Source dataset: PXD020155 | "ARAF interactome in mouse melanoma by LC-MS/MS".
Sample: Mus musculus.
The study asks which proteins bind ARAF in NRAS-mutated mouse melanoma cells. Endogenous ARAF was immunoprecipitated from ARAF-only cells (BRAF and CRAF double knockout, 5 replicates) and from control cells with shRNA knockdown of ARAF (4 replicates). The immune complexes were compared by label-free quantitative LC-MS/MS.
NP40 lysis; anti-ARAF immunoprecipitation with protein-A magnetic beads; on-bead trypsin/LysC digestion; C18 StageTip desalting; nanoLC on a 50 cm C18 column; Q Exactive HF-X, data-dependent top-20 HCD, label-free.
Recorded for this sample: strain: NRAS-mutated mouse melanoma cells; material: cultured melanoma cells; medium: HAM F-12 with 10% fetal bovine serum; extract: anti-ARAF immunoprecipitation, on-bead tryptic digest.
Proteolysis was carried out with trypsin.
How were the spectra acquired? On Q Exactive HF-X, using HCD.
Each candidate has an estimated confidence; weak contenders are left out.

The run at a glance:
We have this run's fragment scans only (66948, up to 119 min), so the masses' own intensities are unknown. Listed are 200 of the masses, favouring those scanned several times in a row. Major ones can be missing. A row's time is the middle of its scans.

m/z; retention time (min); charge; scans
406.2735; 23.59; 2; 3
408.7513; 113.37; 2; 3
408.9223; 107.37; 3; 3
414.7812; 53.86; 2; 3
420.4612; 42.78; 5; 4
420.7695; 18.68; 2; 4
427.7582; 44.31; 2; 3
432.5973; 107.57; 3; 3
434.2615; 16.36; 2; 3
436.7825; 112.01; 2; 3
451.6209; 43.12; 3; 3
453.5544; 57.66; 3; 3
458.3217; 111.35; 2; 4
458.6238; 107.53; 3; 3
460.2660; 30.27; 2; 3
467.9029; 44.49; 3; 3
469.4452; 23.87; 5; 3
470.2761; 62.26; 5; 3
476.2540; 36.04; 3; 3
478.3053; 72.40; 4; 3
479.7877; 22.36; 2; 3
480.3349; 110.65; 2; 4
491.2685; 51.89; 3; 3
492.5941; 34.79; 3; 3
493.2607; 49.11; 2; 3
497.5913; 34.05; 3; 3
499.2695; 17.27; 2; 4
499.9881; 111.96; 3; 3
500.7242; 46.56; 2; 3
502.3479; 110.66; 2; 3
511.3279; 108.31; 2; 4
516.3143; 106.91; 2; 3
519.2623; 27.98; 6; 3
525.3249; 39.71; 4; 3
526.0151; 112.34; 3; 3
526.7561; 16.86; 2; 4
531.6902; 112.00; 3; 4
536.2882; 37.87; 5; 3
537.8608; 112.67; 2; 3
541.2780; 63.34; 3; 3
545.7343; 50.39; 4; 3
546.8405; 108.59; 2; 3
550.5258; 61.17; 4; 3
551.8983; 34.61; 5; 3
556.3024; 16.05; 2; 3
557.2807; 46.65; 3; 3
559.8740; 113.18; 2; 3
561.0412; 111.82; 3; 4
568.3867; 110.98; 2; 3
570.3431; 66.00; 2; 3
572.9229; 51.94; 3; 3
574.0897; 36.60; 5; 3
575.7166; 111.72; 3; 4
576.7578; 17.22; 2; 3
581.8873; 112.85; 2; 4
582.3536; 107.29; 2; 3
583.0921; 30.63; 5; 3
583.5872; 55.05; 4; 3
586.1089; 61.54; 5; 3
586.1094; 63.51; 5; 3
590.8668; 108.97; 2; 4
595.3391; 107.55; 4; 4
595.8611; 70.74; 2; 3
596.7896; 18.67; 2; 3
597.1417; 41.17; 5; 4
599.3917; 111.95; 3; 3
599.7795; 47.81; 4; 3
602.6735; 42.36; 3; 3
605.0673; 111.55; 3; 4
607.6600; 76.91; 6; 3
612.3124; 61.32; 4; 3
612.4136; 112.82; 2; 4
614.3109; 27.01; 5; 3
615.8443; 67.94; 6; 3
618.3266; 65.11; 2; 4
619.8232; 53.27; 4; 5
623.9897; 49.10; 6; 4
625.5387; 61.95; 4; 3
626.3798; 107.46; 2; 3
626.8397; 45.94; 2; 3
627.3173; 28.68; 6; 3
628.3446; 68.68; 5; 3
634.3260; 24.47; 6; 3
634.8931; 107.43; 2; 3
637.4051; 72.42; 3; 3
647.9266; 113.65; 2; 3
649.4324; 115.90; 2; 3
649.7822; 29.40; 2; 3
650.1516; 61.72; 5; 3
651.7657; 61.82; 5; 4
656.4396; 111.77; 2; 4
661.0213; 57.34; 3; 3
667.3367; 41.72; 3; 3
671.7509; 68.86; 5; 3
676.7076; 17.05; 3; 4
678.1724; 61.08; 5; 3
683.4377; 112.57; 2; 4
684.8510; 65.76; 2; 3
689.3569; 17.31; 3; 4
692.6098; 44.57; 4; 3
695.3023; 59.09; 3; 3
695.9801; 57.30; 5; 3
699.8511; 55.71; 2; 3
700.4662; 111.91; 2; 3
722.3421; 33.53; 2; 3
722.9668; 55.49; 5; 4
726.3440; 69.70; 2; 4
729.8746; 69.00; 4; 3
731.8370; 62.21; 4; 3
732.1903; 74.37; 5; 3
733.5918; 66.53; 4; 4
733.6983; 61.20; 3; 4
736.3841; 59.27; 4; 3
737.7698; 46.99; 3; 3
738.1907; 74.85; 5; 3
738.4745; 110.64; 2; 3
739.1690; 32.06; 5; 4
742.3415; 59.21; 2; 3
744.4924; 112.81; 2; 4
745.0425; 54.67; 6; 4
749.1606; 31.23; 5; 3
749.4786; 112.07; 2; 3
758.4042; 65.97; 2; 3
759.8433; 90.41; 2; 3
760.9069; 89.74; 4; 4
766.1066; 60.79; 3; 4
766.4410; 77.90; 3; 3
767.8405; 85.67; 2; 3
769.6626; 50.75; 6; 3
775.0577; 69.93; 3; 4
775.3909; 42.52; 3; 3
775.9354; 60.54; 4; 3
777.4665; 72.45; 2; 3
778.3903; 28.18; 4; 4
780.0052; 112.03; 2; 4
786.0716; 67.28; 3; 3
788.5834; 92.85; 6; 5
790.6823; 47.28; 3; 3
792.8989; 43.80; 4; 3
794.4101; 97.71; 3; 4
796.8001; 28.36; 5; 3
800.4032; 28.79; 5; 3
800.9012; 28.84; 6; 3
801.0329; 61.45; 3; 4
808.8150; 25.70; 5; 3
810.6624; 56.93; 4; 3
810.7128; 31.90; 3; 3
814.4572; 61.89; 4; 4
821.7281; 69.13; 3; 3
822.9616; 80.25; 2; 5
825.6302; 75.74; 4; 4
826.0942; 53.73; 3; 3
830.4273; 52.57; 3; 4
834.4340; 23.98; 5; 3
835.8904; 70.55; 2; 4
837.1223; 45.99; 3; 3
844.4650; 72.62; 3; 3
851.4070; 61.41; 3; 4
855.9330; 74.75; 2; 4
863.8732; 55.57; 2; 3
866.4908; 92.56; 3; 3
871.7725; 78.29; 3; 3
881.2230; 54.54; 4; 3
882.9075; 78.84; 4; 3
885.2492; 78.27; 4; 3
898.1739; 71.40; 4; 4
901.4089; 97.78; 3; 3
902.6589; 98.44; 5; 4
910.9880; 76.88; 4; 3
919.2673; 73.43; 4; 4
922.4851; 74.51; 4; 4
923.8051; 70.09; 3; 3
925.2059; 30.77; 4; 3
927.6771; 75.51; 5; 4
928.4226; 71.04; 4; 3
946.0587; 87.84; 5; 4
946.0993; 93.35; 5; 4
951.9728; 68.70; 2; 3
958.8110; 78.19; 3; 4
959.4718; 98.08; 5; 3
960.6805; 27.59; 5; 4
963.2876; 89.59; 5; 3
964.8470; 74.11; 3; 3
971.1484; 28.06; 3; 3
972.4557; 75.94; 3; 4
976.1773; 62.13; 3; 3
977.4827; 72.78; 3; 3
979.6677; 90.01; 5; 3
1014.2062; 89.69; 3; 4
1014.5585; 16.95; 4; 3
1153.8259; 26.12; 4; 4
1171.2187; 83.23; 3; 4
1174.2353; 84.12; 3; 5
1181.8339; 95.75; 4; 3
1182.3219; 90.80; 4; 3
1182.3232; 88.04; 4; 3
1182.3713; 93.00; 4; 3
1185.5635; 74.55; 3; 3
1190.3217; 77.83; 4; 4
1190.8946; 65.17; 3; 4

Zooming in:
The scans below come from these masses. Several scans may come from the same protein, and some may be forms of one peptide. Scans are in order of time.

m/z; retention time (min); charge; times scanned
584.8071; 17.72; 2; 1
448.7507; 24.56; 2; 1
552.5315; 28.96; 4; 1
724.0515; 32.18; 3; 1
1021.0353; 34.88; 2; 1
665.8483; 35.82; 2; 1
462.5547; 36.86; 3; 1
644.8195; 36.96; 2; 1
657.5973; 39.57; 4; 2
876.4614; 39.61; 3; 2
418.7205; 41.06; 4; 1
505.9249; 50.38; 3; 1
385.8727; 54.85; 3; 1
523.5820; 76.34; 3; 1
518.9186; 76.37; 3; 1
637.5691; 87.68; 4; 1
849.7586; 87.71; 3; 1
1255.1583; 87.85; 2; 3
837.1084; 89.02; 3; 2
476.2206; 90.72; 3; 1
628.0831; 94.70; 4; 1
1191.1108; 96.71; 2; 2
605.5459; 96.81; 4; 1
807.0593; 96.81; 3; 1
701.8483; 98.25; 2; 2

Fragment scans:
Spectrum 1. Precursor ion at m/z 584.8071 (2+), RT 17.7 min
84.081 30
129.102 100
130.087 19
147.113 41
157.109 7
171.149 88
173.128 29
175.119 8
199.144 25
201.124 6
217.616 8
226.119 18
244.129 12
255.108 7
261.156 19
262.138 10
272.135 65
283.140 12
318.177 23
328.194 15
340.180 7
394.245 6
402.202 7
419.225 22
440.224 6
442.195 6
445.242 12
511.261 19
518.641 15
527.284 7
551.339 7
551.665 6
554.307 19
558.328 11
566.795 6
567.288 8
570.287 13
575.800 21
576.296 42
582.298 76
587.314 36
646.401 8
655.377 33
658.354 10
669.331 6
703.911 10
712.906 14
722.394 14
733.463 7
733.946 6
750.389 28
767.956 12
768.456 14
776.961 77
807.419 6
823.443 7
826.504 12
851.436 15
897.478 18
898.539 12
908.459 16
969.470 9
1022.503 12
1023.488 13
Fragment assignments:
m/z 147.113: y1
m/z 261.156: y2
m/z 318.177: y3
m/z 419.225: y4
m/z 587.314: y6
m/z 658.354: y7
m/z 897.478: y10
m/z 272.135: b2
m/z 440.224: b4
m/z 511.261: b5
m/z 582.298: b6
m/z 340.180: b7^2
m/z 750.389: b8
m/z 851.436: b9
m/z 908.459: b10
m/z 1022.503: b11
m/z 129.102: y1-H2O
m/z 130.087: y1-NH3
m/z 244.129: y2-NH3
m/z 402.202: y4-NH3
m/z 570.287: y6-NH3
m/z 255.108: b2-NH3
m/z 283.140: b6-NH3^2
m/z 554.307: a6
m/z 722.394: a8
m/z 823.443: a9
m/z 575.800: p-H2O^2
m/z 576.296: p-NH3^2
m/z 84.081: imm. K-NH3
Proposed peptides:
  RDPAAAPATGNK, firm, 99%
Protein: 2-oxoglutarate dehydrogenase complex component E1 (Ogdh, Q60597)

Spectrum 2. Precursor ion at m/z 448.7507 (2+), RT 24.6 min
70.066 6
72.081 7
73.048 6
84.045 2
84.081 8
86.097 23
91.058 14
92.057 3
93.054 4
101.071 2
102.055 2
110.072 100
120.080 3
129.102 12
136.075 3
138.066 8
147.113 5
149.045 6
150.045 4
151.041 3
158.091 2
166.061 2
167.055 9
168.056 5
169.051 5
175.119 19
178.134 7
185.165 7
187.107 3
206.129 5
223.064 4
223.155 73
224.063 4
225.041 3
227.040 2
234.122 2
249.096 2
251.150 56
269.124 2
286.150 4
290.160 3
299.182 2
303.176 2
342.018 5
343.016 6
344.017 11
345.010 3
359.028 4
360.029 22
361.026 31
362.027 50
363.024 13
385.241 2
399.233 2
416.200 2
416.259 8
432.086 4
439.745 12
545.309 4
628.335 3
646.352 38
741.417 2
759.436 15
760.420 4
Fragment assignments:
m/z 175.119: y1
m/z 303.176: y2
m/z 416.259: y3
m/z 545.309: y4
m/z 646.352: y5
m/z 759.436: y6
m/z 251.150: b2
m/z 158.091: y1-NH3
m/z 286.150: y2-NH3
m/z 399.233: y3-NH3
m/z 223.155: a2
m/z 439.745: p-H2O^2
m/z 84.045: imm. E-H2O
m/z 86.097: imm. L/I
m/z 101.071: imm. Q
m/z 102.055: imm. E
m/z 110.072: imm. H
Proposed peptides:
  HLTELQR, firm, 99%
Protein: 2-oxoglutarate dehydrogenase complex component E1 (Ogdh, Q60597)

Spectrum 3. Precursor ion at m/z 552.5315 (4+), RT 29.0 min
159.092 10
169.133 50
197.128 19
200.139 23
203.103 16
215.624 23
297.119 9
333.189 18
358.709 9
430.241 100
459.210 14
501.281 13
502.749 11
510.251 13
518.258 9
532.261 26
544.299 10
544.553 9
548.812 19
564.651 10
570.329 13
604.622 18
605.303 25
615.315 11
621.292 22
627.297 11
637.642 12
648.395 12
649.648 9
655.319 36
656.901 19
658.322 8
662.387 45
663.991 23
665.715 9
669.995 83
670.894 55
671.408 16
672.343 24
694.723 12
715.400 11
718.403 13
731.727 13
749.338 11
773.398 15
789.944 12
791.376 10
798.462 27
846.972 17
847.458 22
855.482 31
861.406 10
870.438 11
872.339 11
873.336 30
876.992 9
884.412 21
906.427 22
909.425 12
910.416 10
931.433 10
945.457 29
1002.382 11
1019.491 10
Fragment assignments: -
Proposed peptides: unassigned

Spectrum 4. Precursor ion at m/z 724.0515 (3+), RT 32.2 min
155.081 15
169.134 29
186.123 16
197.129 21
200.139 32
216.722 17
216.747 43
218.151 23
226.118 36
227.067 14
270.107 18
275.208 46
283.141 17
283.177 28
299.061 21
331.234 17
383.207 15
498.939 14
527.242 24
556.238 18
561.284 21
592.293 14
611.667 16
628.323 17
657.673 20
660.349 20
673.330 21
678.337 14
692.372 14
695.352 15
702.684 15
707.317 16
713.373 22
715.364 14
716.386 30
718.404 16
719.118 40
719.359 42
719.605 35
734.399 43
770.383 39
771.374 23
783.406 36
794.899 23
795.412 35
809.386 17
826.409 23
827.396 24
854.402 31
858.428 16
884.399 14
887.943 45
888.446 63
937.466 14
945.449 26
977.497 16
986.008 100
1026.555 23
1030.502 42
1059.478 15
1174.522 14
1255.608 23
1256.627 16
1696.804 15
Fragment assignments:
m/z 275.208: y2
m/z 716.386: y7
m/z 1026.555: y11
m/z 713.373: y15^2
m/z 794.899: y16^2
m/z 887.943: y17^2
m/z 937.466: y18^2
m/z 986.008: y19^2
m/z 657.673: y19^3
m/z 200.139: b2
m/z 692.372: b13^2
m/z 977.497: y19-NH3^2
m/z 719.359: b14-NH3^2
m/z 383.207: internal PVW
m/z 888.446: y17^2+i
Proposed peptides:
  AKPVWYAGRDPAAAPATGN(+0.98)KK, good, 85%
  something else, speculative, 15%
Protein: 2-oxoglutarate dehydrogenase complex component E1 (Ogdh, Q60597)

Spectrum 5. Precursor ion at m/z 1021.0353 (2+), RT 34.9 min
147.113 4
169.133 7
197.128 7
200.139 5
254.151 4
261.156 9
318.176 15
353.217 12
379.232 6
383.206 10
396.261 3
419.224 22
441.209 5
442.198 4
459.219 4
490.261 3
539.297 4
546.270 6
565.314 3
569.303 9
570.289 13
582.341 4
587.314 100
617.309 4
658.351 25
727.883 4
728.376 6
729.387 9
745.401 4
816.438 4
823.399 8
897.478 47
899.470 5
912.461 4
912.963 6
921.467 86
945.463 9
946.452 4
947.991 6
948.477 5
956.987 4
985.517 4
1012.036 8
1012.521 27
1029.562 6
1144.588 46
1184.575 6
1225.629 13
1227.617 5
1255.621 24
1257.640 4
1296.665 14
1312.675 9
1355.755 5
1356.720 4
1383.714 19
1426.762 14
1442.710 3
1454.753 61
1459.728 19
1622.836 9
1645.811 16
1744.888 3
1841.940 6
Against scan 1, the neutral mass is about 872.46 Da heavier. Recurring here: that scan's y1, y2, y3, y4, y6, y7 and y10. Moved by the same mass: that scan's b2 to 1144.588 (b10 here), b4 to 1312.675 (b12 here), b5 to 1383.714 (b13 here), b6 to 1454.753 (b14 here), b8 to 1622.836 (b16 here).
Fragment assignments:
m/z 147.113: y1
m/z 261.156: y2
m/z 318.176: y3
m/z 419.224: y4
m/z 490.261: y5
m/z 587.314: y6
m/z 658.351: y7
m/z 729.387: y8
m/z 897.478: y10
m/z 1225.629: y13
m/z 1296.665: y14
m/z 1459.728: y15
m/z 1645.811: y16
m/z 1744.888: y17
m/z 1841.940: y18
m/z 921.467: y18^2
m/z 985.517: y19^2
m/z 200.139: b2
m/z 396.261: b4
m/z 582.341: b5
m/z 745.401: b6
m/z 816.438: b7
m/z 1029.562: b9
m/z 1144.588: b10
m/z 1312.675: b12
m/z 1383.714: b13
m/z 1454.753: b14
m/z 727.883: b14^2
m/z 1622.836: b16
m/z 569.303: y6-H2O
m/z 570.289: y6-NH3
m/z 1442.710: y15-NH3
m/z 912.461: y18-H2O^2
m/z 912.963: y18-NH3^2
m/z 379.232: b4-NH3
m/z 565.314: b5-NH3
m/z 728.376: b6-NH3
m/z 1426.762: a14
m/z 1012.036: p-H2O^2
m/z 169.133: internal PV-CO
m/z 197.128: internal PV
m/z 383.206: internal PVW
m/z 441.209: internal PATGN
m/z 546.270: internal PVWY
m/z 617.309: internal PVWYA
Proposed peptides:
  AKPVWYAGRDPAAAPATGNK, firm, 99%
Protein: 2-oxoglutarate dehydrogenase complex component E1 (Ogdh, Q60597)

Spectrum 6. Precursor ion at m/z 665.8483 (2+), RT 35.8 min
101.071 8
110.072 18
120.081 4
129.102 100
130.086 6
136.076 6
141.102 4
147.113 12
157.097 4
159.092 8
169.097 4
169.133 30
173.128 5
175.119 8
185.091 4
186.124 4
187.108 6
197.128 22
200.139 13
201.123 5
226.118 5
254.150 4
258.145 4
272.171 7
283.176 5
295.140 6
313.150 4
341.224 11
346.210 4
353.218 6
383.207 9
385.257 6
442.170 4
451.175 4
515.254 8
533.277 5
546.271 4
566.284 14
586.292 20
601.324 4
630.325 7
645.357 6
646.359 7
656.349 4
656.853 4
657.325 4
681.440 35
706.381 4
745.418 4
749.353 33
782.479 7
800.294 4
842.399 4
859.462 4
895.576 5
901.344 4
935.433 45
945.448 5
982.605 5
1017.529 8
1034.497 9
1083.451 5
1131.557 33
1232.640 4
Against scan 5, this peptide measures about 710.37 Da lighter. The peaks in common include that scan's b2. Moved by the same mass: that scan's y10 to 187.108 (y2 here), y13 to 515.254 (y5 here), y14 to 586.292 (y6 here), y15 to 749.353 (y7 here), y16 to 935.433 (y8 here).
Fragment assignments:
m/z 187.108: y2
m/z 515.254: y5
m/z 586.292: y6
m/z 749.353: y7
m/z 935.433: y8
m/z 1034.497: y9
m/z 1131.557: y10
m/z 566.284: y10^2
m/z 630.325: y11^2
m/z 200.139: b2
m/z 169.097: y2-H2O
m/z 656.853: p-H2O^2
m/z 657.325: p-NH3^2
m/z 383.207: internal PVW
m/z 546.271: internal PVWY
m/z 136.076: imm. Y
m/z 159.092: imm. W
Proposed peptides:
  AKPVWYAGRDPA, firm, 99%
Protein: 2-oxoglutarate dehydrogenase complex component E1 (Ogdh, Q60597)

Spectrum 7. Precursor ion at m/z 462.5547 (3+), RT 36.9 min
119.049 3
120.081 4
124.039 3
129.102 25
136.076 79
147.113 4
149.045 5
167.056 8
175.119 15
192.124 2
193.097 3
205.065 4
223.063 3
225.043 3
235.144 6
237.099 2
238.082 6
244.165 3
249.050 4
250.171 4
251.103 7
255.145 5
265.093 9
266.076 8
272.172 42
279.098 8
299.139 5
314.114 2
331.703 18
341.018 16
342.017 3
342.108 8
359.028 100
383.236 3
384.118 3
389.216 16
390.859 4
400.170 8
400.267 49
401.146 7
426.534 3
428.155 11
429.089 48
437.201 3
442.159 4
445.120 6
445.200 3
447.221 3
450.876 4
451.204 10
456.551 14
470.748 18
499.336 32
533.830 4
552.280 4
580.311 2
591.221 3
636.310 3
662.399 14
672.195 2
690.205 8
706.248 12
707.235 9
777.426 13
Fragment assignments:
m/z 175.119: y1
m/z 272.172: y2
m/z 400.267: y3
m/z 499.336: y4
m/z 250.171: y4^2
m/z 662.399: y5
m/z 331.703: y5^2
m/z 777.426: y6
m/z 389.216: y6^2
m/z 470.748: y7^2
m/z 552.280: y8^2
m/z 636.310: y10^2
m/z 255.145: y2-NH3
m/z 383.236: y3-NH3
m/z 192.124: y3-NH3^2
m/z 265.093: b3-H2O
m/z 266.076: b3-NH3
m/z 428.155: b4-H2O
m/z 591.221: b5-H2O
m/z 706.248: b6-H2O
m/z 707.235: b6-NH3
m/z 456.551: p-H2O^3
m/z 251.103: internal YD-CO
m/z 279.098: internal YD
m/z 442.159: internal YYD
m/z 136.076: imm. Y
Proposed peptides:
  NQ(-17.03)GYYDYVKPR, tentative, 50%
  N(-17.03)QGYYDYVKPR, speculative, 20%
  something else, speculative, 30%
The site of the modification is ambiguous.
Protein: 2-oxoglutarate dehydrogenase complex component E1 (Ogdh, Q60597), if the peptide is right

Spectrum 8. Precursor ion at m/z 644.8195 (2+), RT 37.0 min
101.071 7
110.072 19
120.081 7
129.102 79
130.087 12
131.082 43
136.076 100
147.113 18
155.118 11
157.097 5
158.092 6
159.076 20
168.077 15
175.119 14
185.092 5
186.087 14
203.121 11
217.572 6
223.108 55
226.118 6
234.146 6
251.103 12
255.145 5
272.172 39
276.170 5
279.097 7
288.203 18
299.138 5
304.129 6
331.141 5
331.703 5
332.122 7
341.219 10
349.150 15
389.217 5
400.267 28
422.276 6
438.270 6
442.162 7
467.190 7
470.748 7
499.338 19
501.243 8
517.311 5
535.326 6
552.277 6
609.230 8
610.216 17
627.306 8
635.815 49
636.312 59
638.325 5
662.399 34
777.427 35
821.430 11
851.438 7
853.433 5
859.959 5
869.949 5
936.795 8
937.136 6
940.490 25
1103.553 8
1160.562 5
Fragment assignments:
m/z 175.119: y1
m/z 272.172: y2
m/z 400.267: y3
m/z 499.338: y4
m/z 662.399: y5
m/z 331.703: y5^2
m/z 777.427: y6
m/z 389.217: y6^2
m/z 940.490: y7
m/z 470.748: y7^2
m/z 1103.553: y8
m/z 552.277: y8^2
m/z 186.087: b2
m/z 349.150: b3
m/z 255.145: y2-NH3
m/z 168.077: b2-H2O
m/z 331.141: b3-H2O
m/z 332.122: b3-NH3
m/z 609.230: b5-H2O
m/z 610.216: b5-NH3
m/z 101.071: a1
m/z 158.092: a2
m/z 635.815: p-H2O^2
m/z 636.312: p-NH3^2
m/z 251.103: internal YD-CO
m/z 279.097: internal YD
m/z 442.162: internal YYD
m/z 136.076: imm. Y
Proposed peptides:
  QGYYDYVKPR, firm, 99%
Protein: 2-oxoglutarate dehydrogenase complex component E1 (Ogdh, Q60597)

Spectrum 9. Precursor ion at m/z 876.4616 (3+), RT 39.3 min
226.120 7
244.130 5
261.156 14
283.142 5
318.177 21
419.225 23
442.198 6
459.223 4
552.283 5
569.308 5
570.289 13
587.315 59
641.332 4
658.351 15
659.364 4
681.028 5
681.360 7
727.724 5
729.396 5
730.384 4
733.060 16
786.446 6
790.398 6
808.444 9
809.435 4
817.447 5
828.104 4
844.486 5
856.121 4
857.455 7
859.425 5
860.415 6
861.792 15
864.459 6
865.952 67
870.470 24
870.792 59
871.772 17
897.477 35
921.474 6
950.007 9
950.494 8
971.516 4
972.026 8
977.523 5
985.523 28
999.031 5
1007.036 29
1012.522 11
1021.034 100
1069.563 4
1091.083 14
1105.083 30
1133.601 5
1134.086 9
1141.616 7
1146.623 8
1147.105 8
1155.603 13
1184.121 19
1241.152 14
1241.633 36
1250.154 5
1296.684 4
Against scan 5, the neutral mass is about 586.31 Da heavier. Recurring here: scan 5's y2, y3, y4, y8, y10, y14 and y18^2. Moved by the same mass, divided by the ion's charge: that scan's b2 to 786.446 (b7 here), b14^2 to 1021.034 (b19^2 here).
Fragment assignments:
m/z 261.156: y2
m/z 318.177: y3
m/z 419.225: y4
m/z 729.396: y8
m/z 897.477: y10
m/z 1012.522: y11
m/z 1296.684: y14
m/z 921.474: y18^2
m/z 587.315: b5
m/z 658.351: b6
m/z 786.446: b7
m/z 730.384: b13^2
m/z 808.444: b14^2
m/z 865.952: b15^2
m/z 950.007: b17^2
m/z 985.523: b18^2
m/z 1021.034: b19^2
m/z 1069.563: b20^2
m/z 1105.083: b21^2
m/z 1155.603: b22^2
m/z 1184.121: b23^2
m/z 1241.152: b24^2
m/z 244.130: y2-NH3
m/z 569.308: b5-H2O
m/z 570.289: b5-NH3
m/z 641.332: b6-NH3
m/z 857.455: b15-NH3^2
m/z 1147.105: b22-NH3^2
m/z 870.470: p-H2O^3
m/z 870.792: p-NH3^3
Proposed peptides:
  TTIDRAKPVWYAGRDPAAAPATGNK, firm, 99%
Protein: 2-oxoglutarate dehydrogenase complex component E1 (Ogdh, Q60597)

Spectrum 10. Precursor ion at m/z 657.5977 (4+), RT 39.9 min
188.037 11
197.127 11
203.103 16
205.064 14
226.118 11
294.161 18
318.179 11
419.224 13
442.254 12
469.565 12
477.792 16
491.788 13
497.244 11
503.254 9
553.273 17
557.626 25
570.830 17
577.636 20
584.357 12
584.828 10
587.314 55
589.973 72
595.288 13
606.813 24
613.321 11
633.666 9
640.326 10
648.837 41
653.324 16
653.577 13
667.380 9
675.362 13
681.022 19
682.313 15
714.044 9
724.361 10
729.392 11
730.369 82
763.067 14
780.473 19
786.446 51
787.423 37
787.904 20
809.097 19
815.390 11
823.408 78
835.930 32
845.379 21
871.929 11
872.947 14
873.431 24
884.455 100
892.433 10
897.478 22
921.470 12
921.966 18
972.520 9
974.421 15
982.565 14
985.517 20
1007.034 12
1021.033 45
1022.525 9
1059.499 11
Same neutral mass as scan 9, in a different charge state. The peaks in common include scan 9's b7, b18^2, b19^2, y3, y4, y8, y10 and y18^2.
Fragment assignments:
m/z 318.179: y3
m/z 419.224: y4
m/z 729.392: y8
m/z 897.478: y10
m/z 613.321: y13^2
m/z 648.837: y14^2
m/z 730.369: y15^2
m/z 823.408: y16^2
m/z 872.947: y17^2
m/z 921.470: y18^2
m/z 809.097: y23^3
m/z 203.103: b2
m/z 587.314: b5
m/z 294.161: b5^2
m/z 786.446: b7
m/z 442.254: b8^2
m/z 982.565: b9
m/z 491.788: b9^2
m/z 584.828: b10^2
m/z 577.636: b15^3
m/z 633.666: b17^3
m/z 985.517: b18^2
m/z 1021.033: b19^2
m/z 681.022: b19^3
m/z 640.326: y14-NH3^2
m/z 197.127: internal PV
m/z 921.966: y18^2+i
Proposed peptides:
  TTIDRAKPVWYAGRDPAAAPATGNK, firm, 99%
Protein: 2-oxoglutarate dehydrogenase complex component E1 (Ogdh, Q60597)

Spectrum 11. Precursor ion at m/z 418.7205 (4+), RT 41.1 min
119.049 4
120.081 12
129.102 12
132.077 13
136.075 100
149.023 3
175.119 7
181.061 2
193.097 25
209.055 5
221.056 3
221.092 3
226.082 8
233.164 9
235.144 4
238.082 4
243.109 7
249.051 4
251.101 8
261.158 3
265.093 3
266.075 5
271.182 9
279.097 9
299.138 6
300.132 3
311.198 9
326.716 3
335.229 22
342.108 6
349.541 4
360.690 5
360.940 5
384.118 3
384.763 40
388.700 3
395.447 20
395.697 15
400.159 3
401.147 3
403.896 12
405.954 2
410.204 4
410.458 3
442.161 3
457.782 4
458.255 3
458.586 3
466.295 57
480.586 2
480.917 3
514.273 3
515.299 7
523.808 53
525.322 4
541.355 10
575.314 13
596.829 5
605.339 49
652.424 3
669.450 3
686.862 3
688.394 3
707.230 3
Fragment assignments:
m/z 175.119: y1
m/z 541.355: y4
m/z 271.182: y4^2
m/z 669.450: y5
m/z 335.229: y5^2
m/z 384.763: y6^2
m/z 466.295: y7^2
m/z 311.198: y7^3
m/z 523.808: y8^2
m/z 349.541: y8^3
m/z 605.339: y9^2
m/z 403.896: y9^3
m/z 243.109: b2
m/z 300.132: b3
m/z 652.424: y5-NH3
m/z 326.716: y5-NH3^2
m/z 457.782: y7-NH3^2
m/z 515.299: y8-NH3^2
m/z 596.829: y9-NH3^2
m/z 226.082: b2-NH3
m/z 193.097: internal GY-CO
m/z 221.092: internal GY
m/z 251.101: internal YD-CO
m/z 279.097: internal YD
m/z 442.161: internal YYD
m/z 136.075: imm. Y
Proposed peptides:
  NQGYYDYVKPRLR, firm, 99%
Protein: 2-oxoglutarate dehydrogenase complex component E1 (Ogdh, Q60597)

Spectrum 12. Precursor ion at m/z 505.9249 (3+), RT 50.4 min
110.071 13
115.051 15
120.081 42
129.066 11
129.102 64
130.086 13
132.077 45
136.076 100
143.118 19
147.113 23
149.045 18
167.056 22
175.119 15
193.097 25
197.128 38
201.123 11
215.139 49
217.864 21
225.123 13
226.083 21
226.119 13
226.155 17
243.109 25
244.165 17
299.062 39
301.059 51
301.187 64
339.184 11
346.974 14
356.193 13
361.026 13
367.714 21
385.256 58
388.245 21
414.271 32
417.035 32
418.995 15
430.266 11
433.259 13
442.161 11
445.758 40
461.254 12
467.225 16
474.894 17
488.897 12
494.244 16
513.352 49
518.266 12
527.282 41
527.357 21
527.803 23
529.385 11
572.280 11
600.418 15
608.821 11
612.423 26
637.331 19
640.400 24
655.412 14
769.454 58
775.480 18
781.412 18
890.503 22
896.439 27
Against scan 11, this peptide measures about 156.10 Da lighter. The peaks in common include scan 11's b2. Moved by the same mass, divided by the ion's charge: scan 11's y4 to 385.256 (y3 here), y5 to 513.352 (y4 here), y7^2 to 388.245 (y6^2 here), y8^2 to 445.758 (y7^2 here).
Fragment assignments:
m/z 385.256: y3
m/z 513.352: y4
m/z 612.423: y5
m/z 775.480: y6
m/z 388.245: y6^2
m/z 890.503: y7
m/z 445.758: y7^2
m/z 608.821: y9^2
m/z 637.331: y10^2
m/z 243.109: b2
m/z 226.083: b2-NH3
m/z 442.161: internal YYD
m/z 136.076: imm. Y
Proposed peptides:
  NQGYYDYVKPRL, firm, 99%
Protein: 2-oxoglutarate dehydrogenase complex component E1 (Ogdh, Q60597)

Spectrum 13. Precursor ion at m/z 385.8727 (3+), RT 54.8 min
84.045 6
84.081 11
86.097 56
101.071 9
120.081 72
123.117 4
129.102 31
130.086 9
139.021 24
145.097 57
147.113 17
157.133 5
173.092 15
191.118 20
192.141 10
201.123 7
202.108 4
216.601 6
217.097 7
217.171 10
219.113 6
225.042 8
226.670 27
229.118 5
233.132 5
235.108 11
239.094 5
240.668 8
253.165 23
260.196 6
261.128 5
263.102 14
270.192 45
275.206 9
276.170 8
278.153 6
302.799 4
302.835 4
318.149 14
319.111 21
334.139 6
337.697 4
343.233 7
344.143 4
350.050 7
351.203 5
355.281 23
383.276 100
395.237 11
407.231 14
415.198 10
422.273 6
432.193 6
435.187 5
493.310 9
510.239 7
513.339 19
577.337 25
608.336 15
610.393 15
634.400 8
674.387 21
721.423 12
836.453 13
Fragment assignments:
m/z 147.113: y1
m/z 275.206: y2
m/z 422.273: y3
m/z 493.310: y4
m/z 608.336: y5
m/z 721.423: y6
m/z 836.453: y7
m/z 173.092: b2
m/z 435.187: b4
m/z 129.102: y1-H2O
m/z 130.086: y1-NH3
m/z 145.097: a2
m/z 334.139: internal AFD
m/z 344.143: internal DLD
m/z 84.081: imm. K-NH3
m/z 86.097: imm. L/I
m/z 120.081: imm. F
Proposed peptides:
  TAFDLDAFKK, firm, 99%
Protein: 2-oxoglutarate dehydrogenase complex component E1 (Ogdh, Q60597)

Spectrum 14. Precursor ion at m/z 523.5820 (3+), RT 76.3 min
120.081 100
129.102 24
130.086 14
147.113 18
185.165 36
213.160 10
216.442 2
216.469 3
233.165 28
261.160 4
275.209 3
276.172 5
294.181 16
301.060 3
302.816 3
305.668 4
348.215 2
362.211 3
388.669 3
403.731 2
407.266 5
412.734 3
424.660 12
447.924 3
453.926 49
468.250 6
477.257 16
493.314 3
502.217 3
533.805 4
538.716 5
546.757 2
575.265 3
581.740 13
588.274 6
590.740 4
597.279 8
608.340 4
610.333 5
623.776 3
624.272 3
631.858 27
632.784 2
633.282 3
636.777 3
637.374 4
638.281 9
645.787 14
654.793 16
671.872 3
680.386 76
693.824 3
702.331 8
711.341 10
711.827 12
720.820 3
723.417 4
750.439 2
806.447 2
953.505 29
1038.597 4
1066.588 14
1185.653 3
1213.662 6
Relative to scan 13, the neutral mass is about 413.13 Da heavier. Shared peaks include that scan's y1, y2, y4 and y5.
Fragment assignments:
m/z 147.113: y1
m/z 275.209: y2
m/z 493.314: y4
m/z 608.340: y5
m/z 546.757: y9^2
m/z 597.279: y10^2
m/z 654.793: y11^2
m/z 711.341: y12^2
m/z 261.160: b2
m/z 129.102: y1-H2O
m/z 130.086: y1-NH3
m/z 588.274: y10-H2O^2
m/z 645.787: y11-H2O^2
m/z 702.331: y12-H2O^2
m/z 233.165: a2
m/z 120.081: imm. F
Proposed peptides:
  FLDTAFDLDAFKK with a calcium ion in place of two protons (+37.947 Da); the site is not settled, good, 90%
Protein: 2-oxoglutarate dehydrogenase complex component E1 (Ogdh, Q60597)

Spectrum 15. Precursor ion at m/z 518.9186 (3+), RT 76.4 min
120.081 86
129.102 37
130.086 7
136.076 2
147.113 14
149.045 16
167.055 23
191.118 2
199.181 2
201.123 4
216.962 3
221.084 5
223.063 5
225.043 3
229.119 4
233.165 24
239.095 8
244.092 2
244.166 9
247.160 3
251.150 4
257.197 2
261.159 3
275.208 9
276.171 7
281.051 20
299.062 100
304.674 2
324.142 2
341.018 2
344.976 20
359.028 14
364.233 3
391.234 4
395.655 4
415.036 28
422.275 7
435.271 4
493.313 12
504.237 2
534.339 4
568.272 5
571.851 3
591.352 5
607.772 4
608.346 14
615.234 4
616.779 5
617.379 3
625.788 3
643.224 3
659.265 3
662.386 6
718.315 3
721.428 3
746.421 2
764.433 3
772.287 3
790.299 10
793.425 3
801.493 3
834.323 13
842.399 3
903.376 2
Against scan 14, the neutral mass is about 13.99 Da lighter. Recurring here: scan 14's b2, y1, y2, y4 and y5.
Fragment assignments:
m/z 147.113: y1
m/z 275.208: y2
m/z 422.275: y3
m/z 493.313: y4
m/z 247.160: y4^2
m/z 608.346: y5
m/z 304.674: y5^2
m/z 721.428: y6
m/z 504.237: y8^2
m/z 261.159: b2
m/z 834.323: b7
m/z 129.102: y1-H2O
m/z 130.086: y1-NH3
m/z 257.197: y2-H2O
m/z 842.399: y7-H2O
m/z 233.165: a2
m/z 120.081: imm. F
Proposed peptides:
  FLDTAFDLDAFKK plus an aluminium ion in place of three protons (+23.958 Da), site not determined, good, 90%
Protein: 2-oxoglutarate dehydrogenase complex component E1 (Ogdh, Q60597)

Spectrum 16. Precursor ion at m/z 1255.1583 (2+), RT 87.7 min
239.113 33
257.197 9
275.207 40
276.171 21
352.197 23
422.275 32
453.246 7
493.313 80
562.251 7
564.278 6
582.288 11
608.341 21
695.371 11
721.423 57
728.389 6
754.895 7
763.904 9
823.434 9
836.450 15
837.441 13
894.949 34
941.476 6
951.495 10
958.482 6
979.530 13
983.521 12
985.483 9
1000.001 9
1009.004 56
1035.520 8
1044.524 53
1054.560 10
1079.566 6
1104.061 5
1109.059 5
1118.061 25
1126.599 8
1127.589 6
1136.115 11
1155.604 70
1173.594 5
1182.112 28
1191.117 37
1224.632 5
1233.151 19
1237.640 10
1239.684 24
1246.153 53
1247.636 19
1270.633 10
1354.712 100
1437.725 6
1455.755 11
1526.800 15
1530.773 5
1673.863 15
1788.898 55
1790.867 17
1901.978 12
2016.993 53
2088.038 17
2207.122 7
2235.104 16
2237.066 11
Against scan 13, this peptide measures about 1353.71 Da heavier. Shared peaks include that scan's y2, y3, y4, y5, y6 and y7. Shifted by that mass: that scan's b2 to 1526.800 (b13 here), b4 to 1788.898 (b15 here).
Fragment assignments:
m/z 275.207: y2
m/z 422.275: y3
m/z 493.313: y4
m/z 608.341: y5
m/z 721.423: y6
m/z 836.450: y7
m/z 983.521: y8
m/z 1054.560: y9
m/z 1155.604: y10
m/z 1270.633: y11
m/z 1530.773: y13
m/z 1079.566: y18^2
m/z 1136.115: y19^2
m/z 239.113: b2
m/z 352.197: b3
m/z 453.246: b4
m/z 582.288: b5
m/z 695.371: b6
m/z 823.434: b7
m/z 979.530: b8
m/z 1126.599: b9
m/z 1239.684: b10
m/z 1354.712: b11
m/z 1455.755: b12
m/z 728.389: b12^2
m/z 1526.800: b13
m/z 763.904: b13^2
m/z 1673.863: b14
m/z 837.441: b14^2
m/z 1788.898: b15
m/z 894.949: b15^2
m/z 1901.978: b16
m/z 951.495: b16^2
m/z 2016.993: b17
m/z 1009.004: b17^2
m/z 2088.038: b18
m/z 1044.524: b18^2
m/z 2235.104: b19
m/z 1118.061: b19^2
m/z 1182.112: b20^2
m/z 257.197: y2-H2O
m/z 1127.589: y19-NH3^2
m/z 564.278: b5-H2O
m/z 754.895: b13-H2O^2
m/z 1000.001: b17-H2O^2
m/z 1035.520: b18-H2O^2
m/z 1109.059: b19-H2O^2
m/z 1173.594: b20-NH3^2
m/z 2207.122: a19
m/z 1246.153: p-H2O^2
m/z 276.171: internal FK
Proposed peptides:
  THLTELQRFLDTAFDLDAFKK, good, 95%
  HTLTELQRFLDTAFDLDAFKK, speculative, 5%
The peaks leave doubt about the order of one residue pair.
Protein: 2-oxoglutarate dehydrogenase complex component E1 (Ogdh, Q60597)

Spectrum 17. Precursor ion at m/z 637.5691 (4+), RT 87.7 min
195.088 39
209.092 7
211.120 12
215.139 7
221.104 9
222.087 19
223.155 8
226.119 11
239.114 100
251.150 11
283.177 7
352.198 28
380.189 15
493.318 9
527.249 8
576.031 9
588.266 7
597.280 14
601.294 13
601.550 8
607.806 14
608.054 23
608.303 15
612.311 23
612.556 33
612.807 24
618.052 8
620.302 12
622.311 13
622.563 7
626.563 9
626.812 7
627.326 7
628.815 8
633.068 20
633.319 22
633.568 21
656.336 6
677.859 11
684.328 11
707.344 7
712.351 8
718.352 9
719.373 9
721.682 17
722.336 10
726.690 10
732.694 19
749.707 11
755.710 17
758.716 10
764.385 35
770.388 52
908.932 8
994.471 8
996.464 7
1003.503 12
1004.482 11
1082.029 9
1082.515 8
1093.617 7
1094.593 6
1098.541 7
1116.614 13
Fragment assignments:
m/z 493.318: y4
m/z 380.189: y6^2
m/z 597.280: y10^2
m/z 1098.541: y18^2
m/z 732.694: y18^3
m/z 770.388: y19^3
m/z 612.311: y20^4
m/z 239.114: b2
m/z 352.198: b3
m/z 677.859: b11^2
m/z 221.104: b2-H2O
m/z 719.373: b12-H2O^2
m/z 211.120: a2
m/z 633.068: p-H2O^4
m/z 633.319: p-NH3^4
m/z 612.556: y20^4+i
m/z 612.807: y20^4+2i
m/z 633.568: p-NH3^4+i
Proposed peptides:
  THLTELQRFLDTAFDLDAFKK, carrying a calcium ion in place of two protons (+37.947 Da) at an undetermined site, tentative, 40%
  something else, tentative, 60%
Protein: 2-oxoglutarate dehydrogenase complex component E1 (Ogdh, Q60597), if the peptide is right

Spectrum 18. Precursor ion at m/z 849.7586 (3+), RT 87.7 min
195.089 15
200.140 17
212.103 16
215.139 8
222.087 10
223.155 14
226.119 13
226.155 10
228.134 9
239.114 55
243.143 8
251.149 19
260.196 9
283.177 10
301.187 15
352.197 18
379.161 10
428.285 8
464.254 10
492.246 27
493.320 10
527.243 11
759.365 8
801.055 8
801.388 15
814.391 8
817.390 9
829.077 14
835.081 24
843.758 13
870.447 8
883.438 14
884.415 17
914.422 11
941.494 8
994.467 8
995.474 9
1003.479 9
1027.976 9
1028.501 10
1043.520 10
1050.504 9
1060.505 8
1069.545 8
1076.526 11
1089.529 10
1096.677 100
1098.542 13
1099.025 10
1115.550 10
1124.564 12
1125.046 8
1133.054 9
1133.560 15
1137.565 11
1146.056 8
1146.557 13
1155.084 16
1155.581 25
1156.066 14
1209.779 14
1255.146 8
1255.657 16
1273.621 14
Fragment assignments:
m/z 1098.542: y18^2
m/z 1155.084: y19^2
m/z 239.114: b2
m/z 352.197: b3
m/z 1027.976: b17^2
m/z 1089.529: y18-H2O^2
m/z 843.758: p-H2O^3
m/z 1155.581: y19^2+i
Proposed peptides:
  THLTELQRFLDTAFDLDAFKK + a potassium ion in place of a proton (+37.956 Da) (site open), tentative, 40%
  something else, tentative, 60%
Protein: 2-oxoglutarate dehydrogenase complex component E1 (Ogdh, Q60597), if the peptide is right

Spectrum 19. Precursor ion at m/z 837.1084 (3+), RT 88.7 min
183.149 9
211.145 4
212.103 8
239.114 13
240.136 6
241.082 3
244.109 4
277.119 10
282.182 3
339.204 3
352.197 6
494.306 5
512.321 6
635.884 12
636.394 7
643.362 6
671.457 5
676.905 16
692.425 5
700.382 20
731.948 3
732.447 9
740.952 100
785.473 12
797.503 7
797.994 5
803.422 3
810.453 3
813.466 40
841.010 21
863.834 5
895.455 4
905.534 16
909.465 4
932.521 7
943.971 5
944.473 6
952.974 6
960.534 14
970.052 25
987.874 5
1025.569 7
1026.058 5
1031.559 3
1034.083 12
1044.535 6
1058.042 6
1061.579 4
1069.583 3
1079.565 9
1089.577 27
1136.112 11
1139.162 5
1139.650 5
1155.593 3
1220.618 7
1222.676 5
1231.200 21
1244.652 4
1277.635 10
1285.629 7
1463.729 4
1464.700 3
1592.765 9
The same neutral mass as scan 16, in a different charge state. The peaks in common include that scan's b2, b3, b18^2, y10, y18^2 and y19^2.
Fragment assignments:
m/z 1155.593: y10
m/z 1079.565: y18^2
m/z 1136.112: y19^2
m/z 803.422: y20^3
m/z 239.114: b2
m/z 352.197: b3
m/z 1044.535: b18^2
m/z 1222.676: b10-NH3
Proposed peptides:
  THLTELQRFLDTAFDLDAFKK, tentative, 60%
  something else, tentative, 40%
Protein: 2-oxoglutarate dehydrogenase complex component E1 (Ogdh, Q60597), if the peptide is right

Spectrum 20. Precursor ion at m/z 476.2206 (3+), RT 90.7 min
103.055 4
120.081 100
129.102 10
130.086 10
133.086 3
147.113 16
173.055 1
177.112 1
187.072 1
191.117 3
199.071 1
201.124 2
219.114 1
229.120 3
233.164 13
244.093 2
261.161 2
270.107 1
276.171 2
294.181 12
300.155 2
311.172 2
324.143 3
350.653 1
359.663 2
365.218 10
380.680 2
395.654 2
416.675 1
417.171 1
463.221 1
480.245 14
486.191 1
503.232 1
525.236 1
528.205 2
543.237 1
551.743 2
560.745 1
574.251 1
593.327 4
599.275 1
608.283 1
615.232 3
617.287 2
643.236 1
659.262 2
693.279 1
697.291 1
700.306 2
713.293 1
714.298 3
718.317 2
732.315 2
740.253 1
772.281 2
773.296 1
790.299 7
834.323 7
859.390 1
Compared with scan 15, this peptide measures about 128.09 Da lighter. Recurring here: scan 15's b2, b7 and y1. Moved by the same mass: that scan's y3 to 294.181 (y2 here), y4 to 365.218 (y3 here), y5 to 480.245 (y4 here), y6 to 593.327 (y5 here).
Fragment assignments:
m/z 147.113: y1
m/z 294.181: y2
m/z 365.218: y3
m/z 480.245: y4
m/z 593.327: y5
m/z 732.315: y6
m/z 261.161: b2
m/z 834.323: b7
m/z 129.102: y1-H2O
m/z 130.086: y1-NH3
m/z 276.171: y2-H2O
m/z 463.221: y4-NH3
m/z 714.298: y6-H2O
m/z 233.164: a2
m/z 187.072: internal DA
m/z 191.117: internal AF-CO
m/z 201.124: internal LD-CO
m/z 219.114: internal AF
m/z 229.120: internal LD
m/z 300.155: internal LDA
m/z 120.081: imm. F
Proposed peptides:
  FLDTAFDLDAFK with an aluminium ion in place of three protons (+23.958 Da); the site is not settled, good, 90%
Protein: 2-oxoglutarate dehydrogenase complex component E1 (Ogdh, Q60597)

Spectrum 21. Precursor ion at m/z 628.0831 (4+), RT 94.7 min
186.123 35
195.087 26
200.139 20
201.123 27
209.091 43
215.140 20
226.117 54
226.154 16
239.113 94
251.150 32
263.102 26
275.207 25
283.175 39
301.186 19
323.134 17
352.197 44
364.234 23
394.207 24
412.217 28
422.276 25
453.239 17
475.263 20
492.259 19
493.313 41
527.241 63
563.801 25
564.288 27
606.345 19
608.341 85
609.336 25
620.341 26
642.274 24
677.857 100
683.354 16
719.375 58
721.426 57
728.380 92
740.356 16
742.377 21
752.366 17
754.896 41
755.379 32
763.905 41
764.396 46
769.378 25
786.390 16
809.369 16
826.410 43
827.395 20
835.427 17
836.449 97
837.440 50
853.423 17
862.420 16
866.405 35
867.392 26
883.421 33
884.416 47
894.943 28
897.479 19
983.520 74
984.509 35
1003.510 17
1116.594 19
Same neutral mass as scan 16, at another charge, but 7 min later. Shared peaks include that scan's b15^2, y2, y3, y4, y5, y6, y7 and y8.
Fragment assignments:
m/z 275.207: y2
m/z 422.276: y3
m/z 493.313: y4
m/z 608.341: y5
m/z 721.426: y6
m/z 836.449: y7
m/z 983.520: y8
m/z 492.259: y8^2
m/z 239.113: b2
m/z 352.197: b3
m/z 453.239: b4
m/z 412.217: b7^2
m/z 563.801: b9^2
m/z 620.341: b10^2
m/z 677.857: b11^2
m/z 728.380: b12^2
m/z 763.905: b13^2
m/z 837.440: b14^2
m/z 894.943: b15^2
m/z 683.354: y12-H2O^2
m/z 835.427: y14-NH3^2
m/z 564.288: b5-H2O
m/z 719.375: b12-H2O^2
m/z 754.896: b13-H2O^2
m/z 755.379: b13-NH3^2
m/z 215.140: internal LT
m/z 251.150: internal HL
m/z 263.102: internal FD
Proposed peptides:
  THLTELQRFLDTAFDLDAFKK, firm, 99%
Protein: 2-oxoglutarate dehydrogenase complex component E1 (Ogdh, Q60597)

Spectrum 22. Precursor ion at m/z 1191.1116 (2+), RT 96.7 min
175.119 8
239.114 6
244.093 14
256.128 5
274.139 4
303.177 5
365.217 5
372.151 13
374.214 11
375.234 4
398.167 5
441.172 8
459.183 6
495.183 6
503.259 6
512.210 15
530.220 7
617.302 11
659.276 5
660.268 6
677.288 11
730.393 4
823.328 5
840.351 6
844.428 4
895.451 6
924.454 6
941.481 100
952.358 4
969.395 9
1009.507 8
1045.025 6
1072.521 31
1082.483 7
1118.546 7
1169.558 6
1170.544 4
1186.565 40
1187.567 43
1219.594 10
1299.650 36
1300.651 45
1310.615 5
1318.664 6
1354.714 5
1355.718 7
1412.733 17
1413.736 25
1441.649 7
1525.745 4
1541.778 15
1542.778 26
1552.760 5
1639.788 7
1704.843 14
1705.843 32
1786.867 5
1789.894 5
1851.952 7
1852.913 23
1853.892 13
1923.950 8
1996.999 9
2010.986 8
Compared with scan 16, the neutral mass is about 128.09 Da lighter. The peaks in common include that scan's b2 and b11. Shifted by that mass: scan 16's y4 to 365.217 (y3 here).
Fragment assignments:
m/z 365.217: y3
m/z 239.114: b2
m/z 1354.714: b11
m/z 1009.507: y9-H2O
m/z 1541.778: y13-NH3
m/z 1355.718: b11+i
m/z 1542.778: y13-NH3+i
Proposed peptides:
  THLTELQRFLDTAFDLDAFK, tentative, 60%
  ENIQHFQAEEEANLLRRQR, speculative, 5%
  something else, speculative, 35%
Different peptides fit this precursor.
Protein: 2-oxoglutarate dehydrogenase complex component E1 (Ogdh, Q60597), if the peptide is right

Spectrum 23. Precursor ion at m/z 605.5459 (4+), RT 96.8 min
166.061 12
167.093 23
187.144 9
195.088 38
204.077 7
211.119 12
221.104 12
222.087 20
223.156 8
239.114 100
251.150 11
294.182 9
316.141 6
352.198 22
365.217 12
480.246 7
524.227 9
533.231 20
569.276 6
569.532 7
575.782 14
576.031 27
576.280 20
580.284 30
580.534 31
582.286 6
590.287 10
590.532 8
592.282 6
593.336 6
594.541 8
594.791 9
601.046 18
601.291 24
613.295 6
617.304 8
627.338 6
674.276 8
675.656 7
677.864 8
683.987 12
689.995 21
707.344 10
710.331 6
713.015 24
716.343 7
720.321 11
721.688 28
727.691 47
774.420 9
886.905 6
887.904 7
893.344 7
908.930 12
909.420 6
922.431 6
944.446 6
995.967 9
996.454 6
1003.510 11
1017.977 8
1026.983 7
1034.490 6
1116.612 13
Fragment assignments:
m/z 294.182: y2
m/z 365.217: y3
m/z 480.246: y4
m/z 533.231: y9^2
m/z 613.295: y15^3
m/z 1034.490: y17^2
m/z 689.995: y17^3
m/z 727.691: y18^3
m/z 580.284: y19^4
m/z 239.114: b2
m/z 352.198: b3
m/z 582.286: b5
m/z 677.864: b11^2
m/z 524.227: y9-H2O^2
m/z 221.104: b2-H2O
m/z 211.119: a2
m/z 601.046: p-H2O^4
m/z 601.291: p-NH3^4
m/z 580.534: y19^4+i
Proposed peptides:
  THLTELQRFLDTAFDLDAFK + a calcium ion in place of two protons (+37.947 Da) (site open), tentative, 40%
  something else, tentative, 60%
Protein: 2-oxoglutarate dehydrogenase complex component E1 (Ogdh, Q60597), if the peptide is right

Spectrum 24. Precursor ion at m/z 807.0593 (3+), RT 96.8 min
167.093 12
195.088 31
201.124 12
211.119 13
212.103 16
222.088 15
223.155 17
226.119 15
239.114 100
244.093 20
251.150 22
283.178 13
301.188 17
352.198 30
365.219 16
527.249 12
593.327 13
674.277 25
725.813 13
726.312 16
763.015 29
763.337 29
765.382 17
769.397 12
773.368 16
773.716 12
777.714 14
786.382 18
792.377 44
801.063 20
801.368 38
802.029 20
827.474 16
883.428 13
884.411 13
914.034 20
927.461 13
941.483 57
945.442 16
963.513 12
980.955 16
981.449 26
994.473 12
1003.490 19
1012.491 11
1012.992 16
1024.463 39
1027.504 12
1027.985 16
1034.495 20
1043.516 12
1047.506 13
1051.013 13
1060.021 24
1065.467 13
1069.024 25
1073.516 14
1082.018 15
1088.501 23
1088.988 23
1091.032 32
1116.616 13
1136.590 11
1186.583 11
Fragment assignments:
m/z 365.219: y3
m/z 593.327: y5
m/z 1027.504: y9
m/z 1034.495: y17^2
m/z 1091.032: y18^2
m/z 239.114: b2
m/z 352.198: b3
m/z 1027.985: b17^2
m/z 1082.018: y18-H2O^2
m/z 211.119: a2
m/z 801.063: p-H2O^3
m/z 801.368: p-NH3^3
Proposed peptides:
  THLTELQRFLDTAFDLDAFK with a calcium ion in place of two protons (+37.947 Da) (unlocalised), tentative, 40%
  something else, tentative, 60%
Protein: 2-oxoglutarate dehydrogenase complex component E1 (Ogdh, Q60597), if the peptide is right

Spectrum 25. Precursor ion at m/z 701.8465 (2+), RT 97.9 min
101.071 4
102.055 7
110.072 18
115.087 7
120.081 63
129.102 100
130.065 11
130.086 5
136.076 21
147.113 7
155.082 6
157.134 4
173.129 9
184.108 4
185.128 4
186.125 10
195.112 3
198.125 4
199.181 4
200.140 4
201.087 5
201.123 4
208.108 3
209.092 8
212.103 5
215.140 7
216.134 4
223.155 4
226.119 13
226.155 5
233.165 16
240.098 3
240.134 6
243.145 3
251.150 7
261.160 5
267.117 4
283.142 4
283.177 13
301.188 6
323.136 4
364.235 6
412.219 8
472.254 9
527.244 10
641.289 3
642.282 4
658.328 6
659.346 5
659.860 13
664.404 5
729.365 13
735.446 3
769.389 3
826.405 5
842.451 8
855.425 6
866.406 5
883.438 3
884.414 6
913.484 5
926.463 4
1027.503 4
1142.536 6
Fragment assignments:
m/z 147.113: y1
m/z 855.425: y7
m/z 926.463: y8
m/z 1027.503: y9
m/z 1142.536: y10
m/z 261.160: b2
m/z 129.102: y1-H2O
m/z 130.086: y1-NH3
m/z 233.165: a2
m/z 120.081: imm. F
Proposed peptides:
  FLDTAFDLDAFK, good, 90%
Protein: 2-oxoglutarate dehydrogenase complex component E1 (Ogdh, Q60597)

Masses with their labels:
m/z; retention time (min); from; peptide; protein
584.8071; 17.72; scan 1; RDPAAAPATGNK; Ogdh
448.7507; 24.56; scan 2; HLTELQR; Ogdh
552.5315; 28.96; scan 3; unknown; -
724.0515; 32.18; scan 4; AKPVWYAGRDPAAAPATGN(+0.98)KK; Ogdh
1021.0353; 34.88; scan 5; AKPVWYAGRDPAAAPATGNK; Ogdh
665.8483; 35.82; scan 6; AKPVWYAGRDPA; Ogdh
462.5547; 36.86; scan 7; NQ(-17.03)GYYDYVKPR (uncertain); Ogdh, if the peptide is right
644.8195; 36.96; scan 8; QGYYDYVKPR; Ogdh
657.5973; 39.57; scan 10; TTIDRAKPVWYAGRDPAAAPATGNK; Ogdh
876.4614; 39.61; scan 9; TTIDRAKPVWYAGRDPAAAPATGNK; Ogdh
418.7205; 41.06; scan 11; NQGYYDYVKPRLR; Ogdh
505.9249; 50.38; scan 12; NQGYYDYVKPRL; Ogdh
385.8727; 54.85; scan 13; TAFDLDAFKK; Ogdh
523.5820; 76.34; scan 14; FLDTAFDLDAFKK + a calcium ion in place of two protons (+37.947 Da) (site open); Ogdh
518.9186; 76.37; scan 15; FLDTAFDLDAFKK and an aluminium ion in place of three protons (+23.958 Da), position not fixed by the fragments; Ogdh
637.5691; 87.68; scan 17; THLTELQRFLDTAFDLDAFKK plus a calcium ion in place of two protons (+37.947 Da), site not determined (only a guess); Ogdh, if the peptide is right
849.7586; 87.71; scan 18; THLTELQRFLDTAFDLDAFKK and a potassium ion in place of a proton (+37.956 Da), position not fixed by the fragments (only a guess); Ogdh, if the peptide is right
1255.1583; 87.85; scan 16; THLTELQRFLDTAFDLDAFKK; Ogdh
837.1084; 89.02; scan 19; THLTELQRFLDTAFDLDAFKK (uncertain); Ogdh, if the peptide is right
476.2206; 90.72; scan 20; FLDTAFDLDAFK with an aluminium ion in place of three protons (+23.958 Da) (unlocalised); Ogdh
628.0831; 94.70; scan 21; THLTELQRFLDTAFDLDAFKK; Ogdh
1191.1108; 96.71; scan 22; THLTELQRFLDTAFDLDAFK (uncertain); Ogdh, if the peptide is right
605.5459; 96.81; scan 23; THLTELQRFLDTAFDLDAFK + a calcium ion in place of two protons (+37.947 Da) (site open) (only a guess); Ogdh, if the peptide is right
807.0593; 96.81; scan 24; THLTELQRFLDTAFDLDAFK with a calcium ion in place of two protons (+37.947 Da) (unlocalised) (only a guess); Ogdh, if the peptide is right
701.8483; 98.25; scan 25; FLDTAFDLDAFK; Ogdh

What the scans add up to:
- Scans 1, 2, 4, 5, 6, 8, 9, 10, 11, 12, 13, 14, 15, 16, 20, 21 and 25: 13 peptides of 2-oxoglutarate dehydrogenase complex component E1 (Ogdh, Q60597). These scans cover residues 962-1021 of its 1023 residues. Scans 7, 17, 18, 19, 22, 23 and 24 may belong here too.